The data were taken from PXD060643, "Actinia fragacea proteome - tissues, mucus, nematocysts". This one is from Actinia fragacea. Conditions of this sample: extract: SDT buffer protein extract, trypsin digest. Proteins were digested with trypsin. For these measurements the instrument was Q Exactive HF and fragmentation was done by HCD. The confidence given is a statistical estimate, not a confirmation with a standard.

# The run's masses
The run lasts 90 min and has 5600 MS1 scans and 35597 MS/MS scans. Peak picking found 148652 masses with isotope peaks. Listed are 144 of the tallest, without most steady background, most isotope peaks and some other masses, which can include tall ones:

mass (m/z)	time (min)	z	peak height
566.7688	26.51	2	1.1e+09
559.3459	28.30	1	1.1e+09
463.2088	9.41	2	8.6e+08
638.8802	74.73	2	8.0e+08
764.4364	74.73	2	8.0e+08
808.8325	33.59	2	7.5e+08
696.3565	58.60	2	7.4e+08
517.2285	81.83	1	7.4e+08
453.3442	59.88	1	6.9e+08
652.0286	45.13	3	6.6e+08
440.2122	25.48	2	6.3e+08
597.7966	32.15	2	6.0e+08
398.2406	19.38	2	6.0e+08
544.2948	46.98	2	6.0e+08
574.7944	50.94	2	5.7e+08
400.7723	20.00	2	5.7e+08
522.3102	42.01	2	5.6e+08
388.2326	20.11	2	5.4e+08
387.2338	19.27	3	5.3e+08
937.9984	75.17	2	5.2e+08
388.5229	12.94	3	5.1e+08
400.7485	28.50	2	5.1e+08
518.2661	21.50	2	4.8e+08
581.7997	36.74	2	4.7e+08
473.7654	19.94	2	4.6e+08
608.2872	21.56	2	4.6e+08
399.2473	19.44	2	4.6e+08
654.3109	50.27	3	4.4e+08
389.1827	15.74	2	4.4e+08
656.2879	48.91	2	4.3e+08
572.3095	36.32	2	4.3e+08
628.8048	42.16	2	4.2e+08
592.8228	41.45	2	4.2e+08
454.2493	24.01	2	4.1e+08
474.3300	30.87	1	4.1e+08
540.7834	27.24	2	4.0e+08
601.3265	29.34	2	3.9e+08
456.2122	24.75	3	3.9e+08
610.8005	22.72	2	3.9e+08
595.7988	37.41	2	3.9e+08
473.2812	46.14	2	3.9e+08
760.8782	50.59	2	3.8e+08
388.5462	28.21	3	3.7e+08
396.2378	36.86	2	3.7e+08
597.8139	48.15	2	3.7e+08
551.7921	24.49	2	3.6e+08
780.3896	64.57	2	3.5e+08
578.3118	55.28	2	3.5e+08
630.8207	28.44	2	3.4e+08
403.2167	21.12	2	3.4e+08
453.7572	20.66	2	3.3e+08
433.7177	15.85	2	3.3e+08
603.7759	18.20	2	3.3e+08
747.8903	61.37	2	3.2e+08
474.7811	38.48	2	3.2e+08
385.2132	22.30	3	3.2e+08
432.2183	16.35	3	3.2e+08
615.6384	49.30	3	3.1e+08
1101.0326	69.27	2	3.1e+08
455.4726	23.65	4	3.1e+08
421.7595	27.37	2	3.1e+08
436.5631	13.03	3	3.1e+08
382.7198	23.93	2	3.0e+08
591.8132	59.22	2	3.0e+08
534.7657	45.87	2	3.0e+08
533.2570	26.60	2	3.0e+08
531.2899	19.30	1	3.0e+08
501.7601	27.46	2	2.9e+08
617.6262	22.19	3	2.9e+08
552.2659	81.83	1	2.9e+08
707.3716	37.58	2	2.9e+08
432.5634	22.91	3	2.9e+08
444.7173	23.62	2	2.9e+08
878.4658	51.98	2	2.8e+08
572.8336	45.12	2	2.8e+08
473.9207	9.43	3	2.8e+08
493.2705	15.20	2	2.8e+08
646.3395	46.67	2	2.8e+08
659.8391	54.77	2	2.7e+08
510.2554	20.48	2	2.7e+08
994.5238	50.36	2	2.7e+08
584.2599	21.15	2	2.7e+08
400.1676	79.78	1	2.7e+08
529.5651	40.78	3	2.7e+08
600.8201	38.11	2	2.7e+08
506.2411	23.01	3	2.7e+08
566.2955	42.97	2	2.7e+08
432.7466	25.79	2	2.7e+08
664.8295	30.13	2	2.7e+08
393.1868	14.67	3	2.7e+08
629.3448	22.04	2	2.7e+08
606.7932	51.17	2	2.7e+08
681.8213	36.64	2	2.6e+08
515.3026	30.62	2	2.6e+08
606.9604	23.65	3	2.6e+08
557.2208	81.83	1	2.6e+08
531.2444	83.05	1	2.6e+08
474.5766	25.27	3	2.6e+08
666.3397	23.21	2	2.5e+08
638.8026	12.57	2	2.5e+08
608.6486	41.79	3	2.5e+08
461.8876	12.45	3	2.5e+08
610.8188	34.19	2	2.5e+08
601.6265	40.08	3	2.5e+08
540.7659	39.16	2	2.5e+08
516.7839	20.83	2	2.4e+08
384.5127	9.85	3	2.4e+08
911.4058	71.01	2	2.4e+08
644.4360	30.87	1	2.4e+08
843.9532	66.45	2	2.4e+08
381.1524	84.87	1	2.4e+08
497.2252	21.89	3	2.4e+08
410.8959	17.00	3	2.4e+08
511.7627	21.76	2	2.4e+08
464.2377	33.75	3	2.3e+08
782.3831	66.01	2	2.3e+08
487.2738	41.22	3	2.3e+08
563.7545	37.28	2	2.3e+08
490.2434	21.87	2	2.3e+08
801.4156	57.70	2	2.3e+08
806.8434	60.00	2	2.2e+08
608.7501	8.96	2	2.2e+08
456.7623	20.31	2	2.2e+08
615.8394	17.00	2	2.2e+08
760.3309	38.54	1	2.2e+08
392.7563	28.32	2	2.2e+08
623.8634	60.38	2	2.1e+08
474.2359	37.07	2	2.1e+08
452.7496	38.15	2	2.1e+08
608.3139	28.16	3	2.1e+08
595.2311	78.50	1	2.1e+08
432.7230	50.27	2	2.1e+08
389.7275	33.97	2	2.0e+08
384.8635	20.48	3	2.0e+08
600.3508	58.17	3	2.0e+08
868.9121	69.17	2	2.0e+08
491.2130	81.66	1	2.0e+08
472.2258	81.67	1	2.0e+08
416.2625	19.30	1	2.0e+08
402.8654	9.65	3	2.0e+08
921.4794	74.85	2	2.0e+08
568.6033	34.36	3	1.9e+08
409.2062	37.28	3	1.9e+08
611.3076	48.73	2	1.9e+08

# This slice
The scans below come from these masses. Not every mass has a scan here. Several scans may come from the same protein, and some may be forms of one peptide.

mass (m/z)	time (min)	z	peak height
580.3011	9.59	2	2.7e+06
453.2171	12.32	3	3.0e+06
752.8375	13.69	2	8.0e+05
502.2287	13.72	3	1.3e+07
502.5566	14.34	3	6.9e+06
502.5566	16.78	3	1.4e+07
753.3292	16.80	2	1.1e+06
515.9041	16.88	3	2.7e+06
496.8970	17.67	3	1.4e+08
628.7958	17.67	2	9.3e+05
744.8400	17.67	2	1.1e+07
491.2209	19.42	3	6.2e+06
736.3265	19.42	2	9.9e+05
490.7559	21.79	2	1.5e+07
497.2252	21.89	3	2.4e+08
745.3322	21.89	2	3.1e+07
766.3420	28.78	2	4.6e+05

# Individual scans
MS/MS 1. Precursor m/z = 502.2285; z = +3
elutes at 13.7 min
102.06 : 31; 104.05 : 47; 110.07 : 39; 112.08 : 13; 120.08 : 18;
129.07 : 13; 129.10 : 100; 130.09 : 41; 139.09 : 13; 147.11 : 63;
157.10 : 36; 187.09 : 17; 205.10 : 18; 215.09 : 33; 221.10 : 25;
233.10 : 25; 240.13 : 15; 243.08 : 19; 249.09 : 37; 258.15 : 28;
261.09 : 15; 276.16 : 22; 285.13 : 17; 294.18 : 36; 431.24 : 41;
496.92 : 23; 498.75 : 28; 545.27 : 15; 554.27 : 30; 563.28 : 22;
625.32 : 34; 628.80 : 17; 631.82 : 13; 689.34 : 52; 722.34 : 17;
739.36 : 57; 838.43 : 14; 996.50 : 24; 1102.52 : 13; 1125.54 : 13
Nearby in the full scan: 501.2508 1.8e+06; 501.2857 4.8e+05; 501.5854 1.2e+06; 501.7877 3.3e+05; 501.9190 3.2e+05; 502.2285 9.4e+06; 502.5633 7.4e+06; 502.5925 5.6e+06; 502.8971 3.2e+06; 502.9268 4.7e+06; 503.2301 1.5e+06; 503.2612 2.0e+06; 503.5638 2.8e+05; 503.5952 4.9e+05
Peptide matches:
  M[Oxidation]TMEGTVNGHHFK (fairly high, 85%)
  MTM[Oxidation]EGTVNGHHFK (very low, 10%)
Protein: GFP-like non-fluorescent chromoprotein FP595 (LOC116287602, A0A6P8H3W9, Actinia tenebrosa)
Assignments, taking the likeliest candidate:
  102.06 E immonium
  104.05 M immonium
  110.07 H immonium
  120.08 F immonium
  129.10 y1-18
  130.09 y1-17
  147.11 y1
  205.10 int. TM-28
  215.09 int. TM-18
  221.10 a2
  233.10 int. TM
  240.13 int. GTV-18
  243.08 int. ME-18
  249.09 b2
  258.15 int. GTV
  261.09 int. ME
  285.13 int. HF
  294.18 y2
  431.24 y3
  498.75 y9(2+)
  554.27 y10-18(2+)
  563.28 y10(2+)
  625.32 y5
  628.80 y11(2+)
  722.34 y6-17
  739.36 y6
  838.43 y7
  996.50 y9
  1125.54 y10

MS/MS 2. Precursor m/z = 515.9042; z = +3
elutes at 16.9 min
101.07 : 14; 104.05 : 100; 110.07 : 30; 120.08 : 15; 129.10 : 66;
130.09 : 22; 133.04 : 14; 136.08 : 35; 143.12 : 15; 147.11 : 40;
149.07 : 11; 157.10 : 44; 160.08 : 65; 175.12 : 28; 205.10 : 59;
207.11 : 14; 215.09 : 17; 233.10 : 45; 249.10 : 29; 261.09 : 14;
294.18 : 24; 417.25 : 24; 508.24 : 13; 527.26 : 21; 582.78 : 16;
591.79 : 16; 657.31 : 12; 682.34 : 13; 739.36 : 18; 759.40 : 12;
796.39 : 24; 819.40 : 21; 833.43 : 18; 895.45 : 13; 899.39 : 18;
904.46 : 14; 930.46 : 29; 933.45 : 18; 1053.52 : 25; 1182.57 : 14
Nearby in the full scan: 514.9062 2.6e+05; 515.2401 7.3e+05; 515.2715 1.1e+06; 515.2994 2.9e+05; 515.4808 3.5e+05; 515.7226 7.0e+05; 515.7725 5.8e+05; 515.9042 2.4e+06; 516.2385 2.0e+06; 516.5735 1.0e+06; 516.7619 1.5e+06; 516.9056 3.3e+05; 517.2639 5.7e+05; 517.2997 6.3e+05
Peptide matches:
  MTMEGTVNGH[Carbamidomethyl]HFK (very low, 35%)
  MTMEGTVNGHH[Carbamidomethyl]FK (very low, 35%)
Protein: GFP-like non-fluorescent chromoprotein FP595 (LOC116287602, A0A6P8H3W9, Actinia tenebrosa), if the peptide is right
Assignments, taking the likeliest candidate:
  104.05 M immonium
  110.07 H immonium
  120.08 F immonium
  129.10 y1-18
  130.09 y1-17
  147.11 y1
  205.10 a2
  215.09 b2-18
  233.10 b2
  261.09 int. ME
  294.18 y2
  527.26 y9(2+)
  582.78 y10-18(2+)
  591.79 y10(2+)
  657.31 y11(2+)
  682.34 y5
  796.39 y6
  895.45 y7
  1053.52 y9
  1182.57 y10

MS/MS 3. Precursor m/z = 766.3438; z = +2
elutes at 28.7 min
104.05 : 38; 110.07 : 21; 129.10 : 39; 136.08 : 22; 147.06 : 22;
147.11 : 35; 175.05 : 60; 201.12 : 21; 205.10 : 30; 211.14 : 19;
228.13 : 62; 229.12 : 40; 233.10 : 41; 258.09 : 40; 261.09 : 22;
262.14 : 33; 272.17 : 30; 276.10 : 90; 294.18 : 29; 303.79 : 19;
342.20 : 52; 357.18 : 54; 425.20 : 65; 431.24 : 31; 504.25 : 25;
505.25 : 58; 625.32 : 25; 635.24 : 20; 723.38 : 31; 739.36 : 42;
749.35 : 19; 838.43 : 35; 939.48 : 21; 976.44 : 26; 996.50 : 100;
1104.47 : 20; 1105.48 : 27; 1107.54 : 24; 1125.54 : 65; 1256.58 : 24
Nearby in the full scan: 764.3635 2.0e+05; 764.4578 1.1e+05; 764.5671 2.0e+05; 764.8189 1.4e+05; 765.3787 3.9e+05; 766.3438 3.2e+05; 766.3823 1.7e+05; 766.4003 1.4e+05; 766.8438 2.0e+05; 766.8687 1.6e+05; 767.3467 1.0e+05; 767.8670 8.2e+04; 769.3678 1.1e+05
Relative to scan 1, the neutral mass is about 27.01 Da heavier. The peaks in common include that scan's y1, y2, y3, y5, y6, y7, y9 and y10. Shifted by that mass: scan 1's b2 to 276.10.
Peptide matches:
  [Carbamyl]-MTMEGTVNGHHFK (fairly high, 90%)
Protein: GFP-like non-fluorescent chromoprotein FP595 (LOC116287602, A0A6P8H3W9, Actinia tenebrosa)
Assignments:
  104.05 M immonium
  110.07 H immonium
  129.10 y1-18
  147.06 a1
  147.11 y1
  175.05 b1
  201.12 int. TV
  205.10 int. TM-28
  233.10 int. TM
  258.09 b2-18
  261.09 int. ME
  276.10 b2
  294.18 y2
  431.24 y3
  625.32 y5
  739.36 y6
  838.43 y7
  939.48 y8
  996.50 y9
  1107.54 y10-18
  1125.54 y10
  1256.58 y11

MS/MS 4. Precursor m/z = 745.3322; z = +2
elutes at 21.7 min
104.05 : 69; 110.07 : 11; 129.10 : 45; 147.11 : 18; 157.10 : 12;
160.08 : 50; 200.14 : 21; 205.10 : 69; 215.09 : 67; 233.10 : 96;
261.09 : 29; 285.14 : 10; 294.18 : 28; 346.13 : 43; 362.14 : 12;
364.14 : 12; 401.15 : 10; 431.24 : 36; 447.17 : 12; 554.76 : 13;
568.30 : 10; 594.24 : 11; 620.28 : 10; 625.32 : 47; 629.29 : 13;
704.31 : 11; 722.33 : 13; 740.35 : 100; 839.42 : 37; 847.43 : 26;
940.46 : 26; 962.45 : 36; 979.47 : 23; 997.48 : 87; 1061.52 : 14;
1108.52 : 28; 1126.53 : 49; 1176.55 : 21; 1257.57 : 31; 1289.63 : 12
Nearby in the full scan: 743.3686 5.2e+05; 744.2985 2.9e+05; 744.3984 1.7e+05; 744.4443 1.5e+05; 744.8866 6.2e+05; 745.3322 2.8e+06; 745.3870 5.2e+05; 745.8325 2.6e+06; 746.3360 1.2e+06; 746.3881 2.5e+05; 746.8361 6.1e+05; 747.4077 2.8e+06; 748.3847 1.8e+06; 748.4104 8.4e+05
Relative to scan 1, the neutral mass is about 15.01 Da lighter. The peaks in common include that scan's y1, y2, y3 and y5.
Peptide matches:
  MTMEGTVN[Deamidated]GHHFK (high, 99%)
Protein: GFP-like non-fluorescent chromoprotein FP595 (LOC116287602, A0A6P8H3W9, Actinia tenebrosa)
Assignments:
  104.05 M immonium
  110.07 H immonium
  129.10 y1-18
  147.11 y1
  205.10 a2
  215.09 b2-18
  233.10 b2
  261.09 int. ME
  285.14 int. HF
  294.18 y2
  346.13 b3-18
  362.14 int. TME
  364.14 b3
  431.24 y3
  447.17 int. N[Deamidated]GHH
  554.76 y10-18(2+)
  568.30 y4
  620.28 y11-18(2+)
  625.32 y5
  629.29 y11(2+)
  740.35 y6
  839.42 y7
  940.46 y8
  979.47 y9-18
  997.48 y9
  1108.52 y10-18
  1126.53 y10
  1257.57 y11

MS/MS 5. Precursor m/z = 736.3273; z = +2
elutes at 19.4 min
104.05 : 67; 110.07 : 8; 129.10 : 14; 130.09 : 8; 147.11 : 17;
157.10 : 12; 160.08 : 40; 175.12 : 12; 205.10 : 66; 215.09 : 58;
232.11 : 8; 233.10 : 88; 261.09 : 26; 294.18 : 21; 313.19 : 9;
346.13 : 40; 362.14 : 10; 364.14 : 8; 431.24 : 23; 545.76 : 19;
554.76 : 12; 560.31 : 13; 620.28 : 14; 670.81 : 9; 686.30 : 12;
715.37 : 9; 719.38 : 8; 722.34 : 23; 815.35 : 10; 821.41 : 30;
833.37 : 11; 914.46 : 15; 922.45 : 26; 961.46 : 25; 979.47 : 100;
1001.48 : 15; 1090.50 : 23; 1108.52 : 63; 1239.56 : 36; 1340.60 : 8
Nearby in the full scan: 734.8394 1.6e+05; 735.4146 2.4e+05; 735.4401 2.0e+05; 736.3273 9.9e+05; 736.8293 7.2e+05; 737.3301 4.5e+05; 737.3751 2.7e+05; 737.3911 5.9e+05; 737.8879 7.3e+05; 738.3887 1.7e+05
Compared with scan 4, this peptide measures about 18.01 Da lighter. The peaks in common include scan 4's b2, b3, y1, y2 and y3. Moved by the same mass: that scan's y6 to 722.34, y7 to 821.41, y8 to 922.45, y9 to 979.47, y10 to 1108.52.
Peptide matches:
  MTMEGTVN[Ammonia-loss]GHHFK (medium, 70%)
Protein: GFP-like non-fluorescent chromoprotein FP595 (LOC116287602, A0A6P8H3W9, Actinia tenebrosa), if the peptide is right
Assignments:
  104.05 M immonium
  110.07 H immonium
  129.10 y1-18
  130.09 y1-17
  147.11 y1
  205.10 a2
  215.09 b2-18
  233.10 b2
  261.09 int. ME
  294.18 y2
  346.13 b3-18
  362.14 int. TME
  364.14 b3
  431.24 y3
  545.76 y10-18(2+)
  554.76 y10(2+)
  620.28 y11(2+)
  670.81 y12(2+)
  722.34 y6
  821.41 y7
  922.45 y8
  961.46 y9-18
  979.47 y9
  1090.50 y10-18
  1108.52 y10
  1239.56 y11
  1340.60 y12

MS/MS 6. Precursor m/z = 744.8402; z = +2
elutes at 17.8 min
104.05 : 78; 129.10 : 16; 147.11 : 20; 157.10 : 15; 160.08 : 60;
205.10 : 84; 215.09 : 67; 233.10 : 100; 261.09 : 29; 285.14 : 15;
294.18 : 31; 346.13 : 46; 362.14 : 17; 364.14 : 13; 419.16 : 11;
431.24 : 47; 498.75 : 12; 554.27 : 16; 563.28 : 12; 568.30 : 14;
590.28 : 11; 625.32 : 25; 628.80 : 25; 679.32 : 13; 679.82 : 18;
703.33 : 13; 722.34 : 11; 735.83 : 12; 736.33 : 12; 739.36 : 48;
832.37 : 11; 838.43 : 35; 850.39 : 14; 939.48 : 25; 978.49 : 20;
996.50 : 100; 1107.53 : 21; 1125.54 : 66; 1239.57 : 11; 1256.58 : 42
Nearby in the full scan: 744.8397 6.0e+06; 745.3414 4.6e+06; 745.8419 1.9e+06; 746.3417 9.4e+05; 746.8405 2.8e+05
Relative to scan 4, this peptide measures about 0.98 Da lighter. Recurring here: scan 4's b2, b3, y1, y2, y3, y4 and y5. Shifted by that mass: that scan's y6 to 739.36, y7 to 838.43, y8 to 939.48, y9 to 996.50, y10 to 1125.54.
Peptide matches:
  MTMEGTVNGHHFK (high, 99%)
Protein: GFP-like non-fluorescent chromoprotein FP595 (LOC116287602, A0A6P8H3W9, Actinia tenebrosa)
Assignments:
  104.05 M immonium
  129.10 y1-18
  147.11 y1
  205.10 a2
  215.09 b2-18
  233.10 b2
  261.09 int. ME
  285.14 int. HF
  294.18 y2
  346.13 b3-18
  362.14 int. TME
  364.14 b3
  419.16 int. TMEG
  431.24 y3
  498.75 y9(2+)
  554.27 y10-18(2+)
  563.28 y10(2+)
  568.30 y4
  625.32 y5
  628.80 y11(2+)
  679.32 y12(2+)
  679.82 y12(2+) 13C
  722.34 y6-17
  735.83 parent-18(2+)
  736.33 parent-17(2+)
  739.36 y6
  838.43 y7
  939.48 y8
  978.49 y9-18
  996.50 y9
  1107.53 y10-18
  1125.54 y10
  1256.58 y11

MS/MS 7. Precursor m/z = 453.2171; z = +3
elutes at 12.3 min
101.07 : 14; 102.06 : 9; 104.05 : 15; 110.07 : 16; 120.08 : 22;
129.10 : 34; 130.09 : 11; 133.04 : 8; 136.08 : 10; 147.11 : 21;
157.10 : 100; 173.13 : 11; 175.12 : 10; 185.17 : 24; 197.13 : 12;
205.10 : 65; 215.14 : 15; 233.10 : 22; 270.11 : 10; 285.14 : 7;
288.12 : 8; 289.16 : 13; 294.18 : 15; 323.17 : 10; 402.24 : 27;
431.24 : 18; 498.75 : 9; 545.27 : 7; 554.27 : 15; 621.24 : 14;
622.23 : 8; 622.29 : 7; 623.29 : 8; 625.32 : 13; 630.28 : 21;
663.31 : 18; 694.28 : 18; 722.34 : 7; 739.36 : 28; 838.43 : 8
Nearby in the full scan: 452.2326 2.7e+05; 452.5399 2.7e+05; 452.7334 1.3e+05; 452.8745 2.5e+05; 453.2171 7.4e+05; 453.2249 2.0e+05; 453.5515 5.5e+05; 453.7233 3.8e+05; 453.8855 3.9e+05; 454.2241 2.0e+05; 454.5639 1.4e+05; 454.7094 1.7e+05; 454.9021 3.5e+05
Compared with scan 6, this peptide measures about 131.04 Da lighter. Shared peaks include that scan's y1, y2, y3, y5, y6, y7 and y9(2+). Moved by the same mass: scan 6's b3 to 233.10 (b2 here).
Peptide matches:
  TMEGTVNGHHFK (high, 99%)
Protein: GFP-like non-fluorescent chromoprotein FP595 (LOC116287602, A0A6P8H3W9, Actinia tenebrosa)
Assignments:
  102.06 E immonium
  104.05 M immonium
  110.07 H immonium
  120.08 F immonium
  129.10 y1-18
  130.09 y1-17
  147.11 y1
  205.10 a2
  233.10 b2
  270.11 int. EGT-18
  285.14 int. HF
  288.12 int. EGT
  294.18 y2
  431.24 y3
  498.75 y9(2+)
  554.27 y10-18(2+)
  625.32 y5
  722.34 y6-17
  739.36 y6
  838.43 y7

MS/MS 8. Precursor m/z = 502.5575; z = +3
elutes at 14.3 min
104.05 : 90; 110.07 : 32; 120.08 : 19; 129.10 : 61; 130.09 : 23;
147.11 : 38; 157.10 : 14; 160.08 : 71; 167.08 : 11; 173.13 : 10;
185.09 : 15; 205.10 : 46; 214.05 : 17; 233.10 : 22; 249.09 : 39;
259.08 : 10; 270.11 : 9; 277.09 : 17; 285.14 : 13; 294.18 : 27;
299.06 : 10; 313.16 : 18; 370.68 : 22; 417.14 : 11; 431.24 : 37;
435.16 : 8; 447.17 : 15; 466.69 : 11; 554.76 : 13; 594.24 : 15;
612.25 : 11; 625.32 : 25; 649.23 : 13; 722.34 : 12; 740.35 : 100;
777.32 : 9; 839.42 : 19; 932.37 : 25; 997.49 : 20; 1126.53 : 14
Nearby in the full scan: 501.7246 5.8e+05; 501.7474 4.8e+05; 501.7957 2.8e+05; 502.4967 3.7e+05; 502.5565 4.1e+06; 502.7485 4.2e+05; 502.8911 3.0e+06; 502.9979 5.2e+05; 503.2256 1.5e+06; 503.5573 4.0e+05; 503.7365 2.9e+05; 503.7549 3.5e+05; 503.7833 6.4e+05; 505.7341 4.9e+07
Against scan 1, the neutral mass is about 0.99 Da heavier. Recurring here: that scan's b2, y1, y2, y3 and y5. Shifted by that mass: scan 1's y6 to 740.35, y7 to 839.42, y9 to 997.49, y10 to 1126.53.
Peptide matches:
  M[Oxidation]TMEGTVN[Deamidated]GHHFK (medium, 70%)
  MTM[Oxidation]EGTVN[Deamidated]GHHFK (very low, 30%)
Protein: GFP-like non-fluorescent chromoprotein FP595 (LOC116287602, A0A6P8H3W9, Actinia tenebrosa)
Assignments, taking the likeliest candidate:
  104.05 M immonium
  110.07 H immonium
  120.08 F immonium
  129.10 y1-18
  130.09 y1-17
  147.11 y1
  185.09 b2-64
  205.10 int. TM-28
  233.10 int. TM
  249.09 b2
  285.14 int. HF
  294.18 y2
  313.16 y5(2+)
  370.68 y6(2+)
  431.24 y3
  447.17 int. N[Deamidated]GHH
  554.76 y10-18(2+)
  625.32 y5
  649.23 b6-18
  740.35 y6
  839.42 y7
  997.49 y9
  1126.53 y10

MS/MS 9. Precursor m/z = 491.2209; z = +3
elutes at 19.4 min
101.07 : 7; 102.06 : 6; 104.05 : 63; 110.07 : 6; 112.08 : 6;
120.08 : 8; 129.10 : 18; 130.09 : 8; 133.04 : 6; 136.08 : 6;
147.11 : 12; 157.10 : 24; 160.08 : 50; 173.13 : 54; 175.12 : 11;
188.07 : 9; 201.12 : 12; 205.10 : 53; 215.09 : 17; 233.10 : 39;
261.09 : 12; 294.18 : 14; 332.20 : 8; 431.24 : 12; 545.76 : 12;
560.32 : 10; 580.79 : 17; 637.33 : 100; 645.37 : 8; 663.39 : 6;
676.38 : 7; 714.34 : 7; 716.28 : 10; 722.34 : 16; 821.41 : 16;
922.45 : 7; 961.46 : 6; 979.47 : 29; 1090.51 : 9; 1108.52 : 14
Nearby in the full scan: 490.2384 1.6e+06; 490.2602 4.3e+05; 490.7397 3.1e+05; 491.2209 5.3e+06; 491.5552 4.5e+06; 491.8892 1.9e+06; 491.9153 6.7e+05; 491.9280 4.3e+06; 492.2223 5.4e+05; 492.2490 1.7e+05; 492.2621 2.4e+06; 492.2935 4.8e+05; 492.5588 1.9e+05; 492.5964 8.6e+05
Relative to scan 6, the neutral mass is about 17.02 Da lighter. Shared peaks include that scan's b2, y1, y2 and y3. Shifted by that mass: scan 6's y6 to 722.34, y7 to 821.41, y8 to 922.45, y9 to 979.47, y10 to 1108.52.
Peptide matches:
  MTMEGTVN[Ammonia-loss]GHHFK (medium, 70%)
Protein: GFP-like non-fluorescent chromoprotein FP595 (LOC116287602, A0A6P8H3W9, Actinia tenebrosa), if the peptide is right
Assignments:
  102.06 E immonium
  104.05 M immonium
  110.07 H immonium
  120.08 F immonium
  129.10 y1-18
  130.09 y1-17
  147.11 y1
  173.13 int. TV-28
  201.12 int. TV
  205.10 a2
  215.09 b2-18
  233.10 b2
  261.09 int. ME
  294.18 y2
  431.24 y3
  545.76 y10-18(2+)
  722.34 y6
  821.41 y7
  922.45 y8
  961.46 y9-18
  979.47 y9
  1090.51 y10-18
  1108.52 y10

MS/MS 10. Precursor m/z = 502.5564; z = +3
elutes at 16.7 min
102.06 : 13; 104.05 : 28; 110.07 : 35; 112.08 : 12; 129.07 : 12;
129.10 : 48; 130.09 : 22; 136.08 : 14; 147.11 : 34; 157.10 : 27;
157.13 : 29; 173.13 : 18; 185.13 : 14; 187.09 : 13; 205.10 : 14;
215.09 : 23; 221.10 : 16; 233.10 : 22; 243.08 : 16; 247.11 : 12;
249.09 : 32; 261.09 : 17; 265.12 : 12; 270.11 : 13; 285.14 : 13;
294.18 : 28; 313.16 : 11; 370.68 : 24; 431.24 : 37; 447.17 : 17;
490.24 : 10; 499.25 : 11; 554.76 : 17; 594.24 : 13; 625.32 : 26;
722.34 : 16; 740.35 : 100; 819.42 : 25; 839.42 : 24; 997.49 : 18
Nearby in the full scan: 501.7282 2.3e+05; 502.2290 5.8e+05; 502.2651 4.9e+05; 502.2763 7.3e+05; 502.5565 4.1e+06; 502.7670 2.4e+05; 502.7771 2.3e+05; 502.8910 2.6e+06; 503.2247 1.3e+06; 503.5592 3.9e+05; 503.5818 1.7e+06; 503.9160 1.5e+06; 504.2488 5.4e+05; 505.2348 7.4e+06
Against scan 1, this peptide measures about 0.98 Da heavier. The peaks in common include scan 1's y1, y2, y3 and y5. Shifted by that mass, divided by the ion's charge: that scan's y6 to 740.35, y7 to 839.42, y9 to 997.49, y9(2+) to 499.25.
Peptide matches:
  MTM[Oxidation]EGTVN[Deamidated]GHHFK (medium, 65%)
  M[Oxidation]TMEGTVN[Deamidated]GHHFK (very low, 35%)
Protein: GFP-like non-fluorescent chromoprotein FP595 (LOC116287602, A0A6P8H3W9, Actinia tenebrosa)
Assignments, taking the likeliest candidate:
  102.06 E immonium
  104.05 M immonium
  110.07 H immonium
  129.10 y1-18
  130.09 y1-17
  147.11 y1
  205.10 a2
  215.09 b2-18
  221.10 int. TM[Oxidation]-28
  233.10 b2
  249.09 int. TM[Oxidation]
  285.14 int. HF
  294.18 y2
  313.16 y5(2+)
  370.68 y6(2+)
  431.24 y3
  447.17 int. N[Deamidated]GHH
  490.24 y9-18(2+)
  499.25 y9(2+)
  554.76 y10-18(2+)
  625.32 y5
  740.35 y6
  839.42 y7
  997.49 y9

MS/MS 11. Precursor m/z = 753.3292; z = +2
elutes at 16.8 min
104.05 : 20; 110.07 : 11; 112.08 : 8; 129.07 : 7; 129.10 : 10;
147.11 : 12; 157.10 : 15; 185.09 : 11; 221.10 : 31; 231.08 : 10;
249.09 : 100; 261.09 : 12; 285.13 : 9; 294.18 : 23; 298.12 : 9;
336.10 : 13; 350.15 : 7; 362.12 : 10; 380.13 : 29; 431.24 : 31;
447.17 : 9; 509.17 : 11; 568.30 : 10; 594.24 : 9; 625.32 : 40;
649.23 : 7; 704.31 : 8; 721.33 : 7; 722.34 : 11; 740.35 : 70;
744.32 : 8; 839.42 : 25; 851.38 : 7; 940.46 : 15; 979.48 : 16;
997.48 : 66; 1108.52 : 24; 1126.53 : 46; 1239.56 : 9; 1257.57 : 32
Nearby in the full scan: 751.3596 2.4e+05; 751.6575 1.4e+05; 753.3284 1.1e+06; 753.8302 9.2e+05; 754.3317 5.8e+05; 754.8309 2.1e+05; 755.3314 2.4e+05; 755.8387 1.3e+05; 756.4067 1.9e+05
Against scan 1, the neutral mass is about 0.98 Da heavier. Recurring here: scan 1's b2, y1, y2, y3 and y5. Shifted by that mass: that scan's y6 to 740.35, y7 to 839.42, y9 to 997.48, y10 to 1126.53.
Peptide matches:
  M[Oxidation]TMEGTVN[Deamidated]GHHFK (high, 99%)
Protein: GFP-like non-fluorescent chromoprotein FP595 (LOC116287602, A0A6P8H3W9, Actinia tenebrosa)
Assignments:
  104.05 M immonium
  110.07 H immonium
  129.10 y1-18
  147.11 y1
  185.09 b2-64
  221.10 a2
  231.08 b2-18
  249.09 b2
  261.09 int. ME
  285.13 int. HF
  294.18 y2
  362.12 b3-18
  380.13 b3
  431.24 y3
  447.17 int. N[Deamidated]GHH
  509.17 b4
  568.30 y4
  625.32 y5
  649.23 b6-18
  721.33 parent-64(2+)
  740.35 y6
  744.32 parent-18(2+)
  839.42 y7
  940.46 y8
  979.48 y9-18
  997.48 y9
  1108.52 y10-18
  1126.53 y10
  1239.56 y11-18
  1257.57 y11

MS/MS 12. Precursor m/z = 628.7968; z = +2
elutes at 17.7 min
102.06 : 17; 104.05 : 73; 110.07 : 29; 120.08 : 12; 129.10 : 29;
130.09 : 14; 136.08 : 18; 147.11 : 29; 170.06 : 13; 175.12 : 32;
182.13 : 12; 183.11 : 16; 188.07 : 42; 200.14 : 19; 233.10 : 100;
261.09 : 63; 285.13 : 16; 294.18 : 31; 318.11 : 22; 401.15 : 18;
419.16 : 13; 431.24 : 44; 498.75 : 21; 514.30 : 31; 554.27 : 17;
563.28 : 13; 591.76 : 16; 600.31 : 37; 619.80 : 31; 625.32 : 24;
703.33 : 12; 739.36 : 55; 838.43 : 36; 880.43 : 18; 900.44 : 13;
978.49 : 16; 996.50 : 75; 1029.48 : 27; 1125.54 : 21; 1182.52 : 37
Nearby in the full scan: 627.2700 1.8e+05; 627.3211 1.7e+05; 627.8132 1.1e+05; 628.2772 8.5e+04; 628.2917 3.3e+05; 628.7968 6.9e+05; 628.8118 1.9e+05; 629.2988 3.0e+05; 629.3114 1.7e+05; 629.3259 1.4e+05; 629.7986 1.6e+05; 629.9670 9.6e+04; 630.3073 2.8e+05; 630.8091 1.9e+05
Compared with scan 7, the neutral mass is about 101.05 Da lighter. The peaks in common include scan 7's y1, y2, y3, y5, y6, y7 and y9(2+).
Peptide matches:
  MEGTVNGHHFK (high, 99%)
Protein: GFP-like non-fluorescent chromoprotein FP595 (LOC116287602, A0A6P8H3W9, Actinia tenebrosa)
Assignments:
  102.06 E immonium
  104.05 M immonium
  110.07 H immonium
  120.08 F immonium
  129.10 y1-18
  130.09 y1-17
  147.11 y1
  233.10 a2
  261.09 b2
  285.13 int. HF
  294.18 y2
  318.11 b3
  401.15 b4-18
  419.16 b4
  431.24 y3
  498.75 y9(2+)
  554.27 y10-18(2+)
  563.28 y10(2+)
  625.32 y5
  739.36 y6
  838.43 y7
  978.49 y9-18
  996.50 y9
  1125.54 y10

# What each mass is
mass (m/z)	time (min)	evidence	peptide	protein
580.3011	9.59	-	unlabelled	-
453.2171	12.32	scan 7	TMEGTVNGHHFK	GFP-like non-fluorescent chromoprotein FP595 (A0A6P8H3W9)
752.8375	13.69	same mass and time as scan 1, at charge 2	M[Oxidation]TMEGTVNGHHFK (site uncertain)	GFP-like non-fluorescent chromoprotein FP595 (A0A6P8H3W9)
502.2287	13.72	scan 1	M[Oxidation]TMEGTVNGHHFK (site uncertain)	GFP-like non-fluorescent chromoprotein FP595 (A0A6P8H3W9)
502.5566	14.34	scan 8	M[Oxidation]TMEGTVN[Deamidated]GHHFK (site uncertain)	GFP-like non-fluorescent chromoprotein FP595 (A0A6P8H3W9)
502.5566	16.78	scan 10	MTM[Oxidation]EGTVN[Deamidated]GHHFK (site uncertain)	GFP-like non-fluorescent chromoprotein FP595 (A0A6P8H3W9)
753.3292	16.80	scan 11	M[Oxidation]TMEGTVN[Deamidated]GHHFK	GFP-like non-fluorescent chromoprotein FP595 (A0A6P8H3W9)
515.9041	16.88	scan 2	MTMEGTVNGH[Carbamidomethyl]HFK (only a guess)	GFP-like non-fluorescent chromoprotein FP595 (A0A6P8H3W9), if the peptide is right
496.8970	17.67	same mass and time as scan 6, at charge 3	MTMEGTVNGHHFK	GFP-like non-fluorescent chromoprotein FP595 (A0A6P8H3W9)
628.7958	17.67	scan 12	MEGTVNGHHFK	GFP-like non-fluorescent chromoprotein FP595 (A0A6P8H3W9)
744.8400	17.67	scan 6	MTMEGTVNGHHFK	GFP-like non-fluorescent chromoprotein FP595 (A0A6P8H3W9)
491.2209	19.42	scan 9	MTMEGTVN[Ammonia-loss]GHHFK (uncertain)	GFP-like non-fluorescent chromoprotein FP595 (A0A6P8H3W9), if the peptide is right
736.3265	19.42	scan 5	MTMEGTVN[Ammonia-loss]GHHFK (uncertain)	GFP-like non-fluorescent chromoprotein FP595 (A0A6P8H3W9), if the peptide is right
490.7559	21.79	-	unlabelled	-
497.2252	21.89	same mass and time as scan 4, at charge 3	MTMEGTVN[Deamidated]GHHFK	GFP-like non-fluorescent chromoprotein FP595 (A0A6P8H3W9)
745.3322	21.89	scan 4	MTMEGTVN[Deamidated]GHHFK	GFP-like non-fluorescent chromoprotein FP595 (A0A6P8H3W9)
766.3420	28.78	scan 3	[Carbamyl]-MTMEGTVNGHHFK	GFP-like non-fluorescent chromoprotein FP595 (A0A6P8H3W9)

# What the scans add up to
- Scans 1, 3, 4, 6, 7, 8, 10, 11 and 12: 3 peptides of GFP-like non-fluorescent chromoprotein FP595 (LOC116287602, A0A6P8H3W9, Actinia tenebrosa). These scans cover residues 13-25 of its 231 residues. Scans 2, 5 and 9 may belong here too.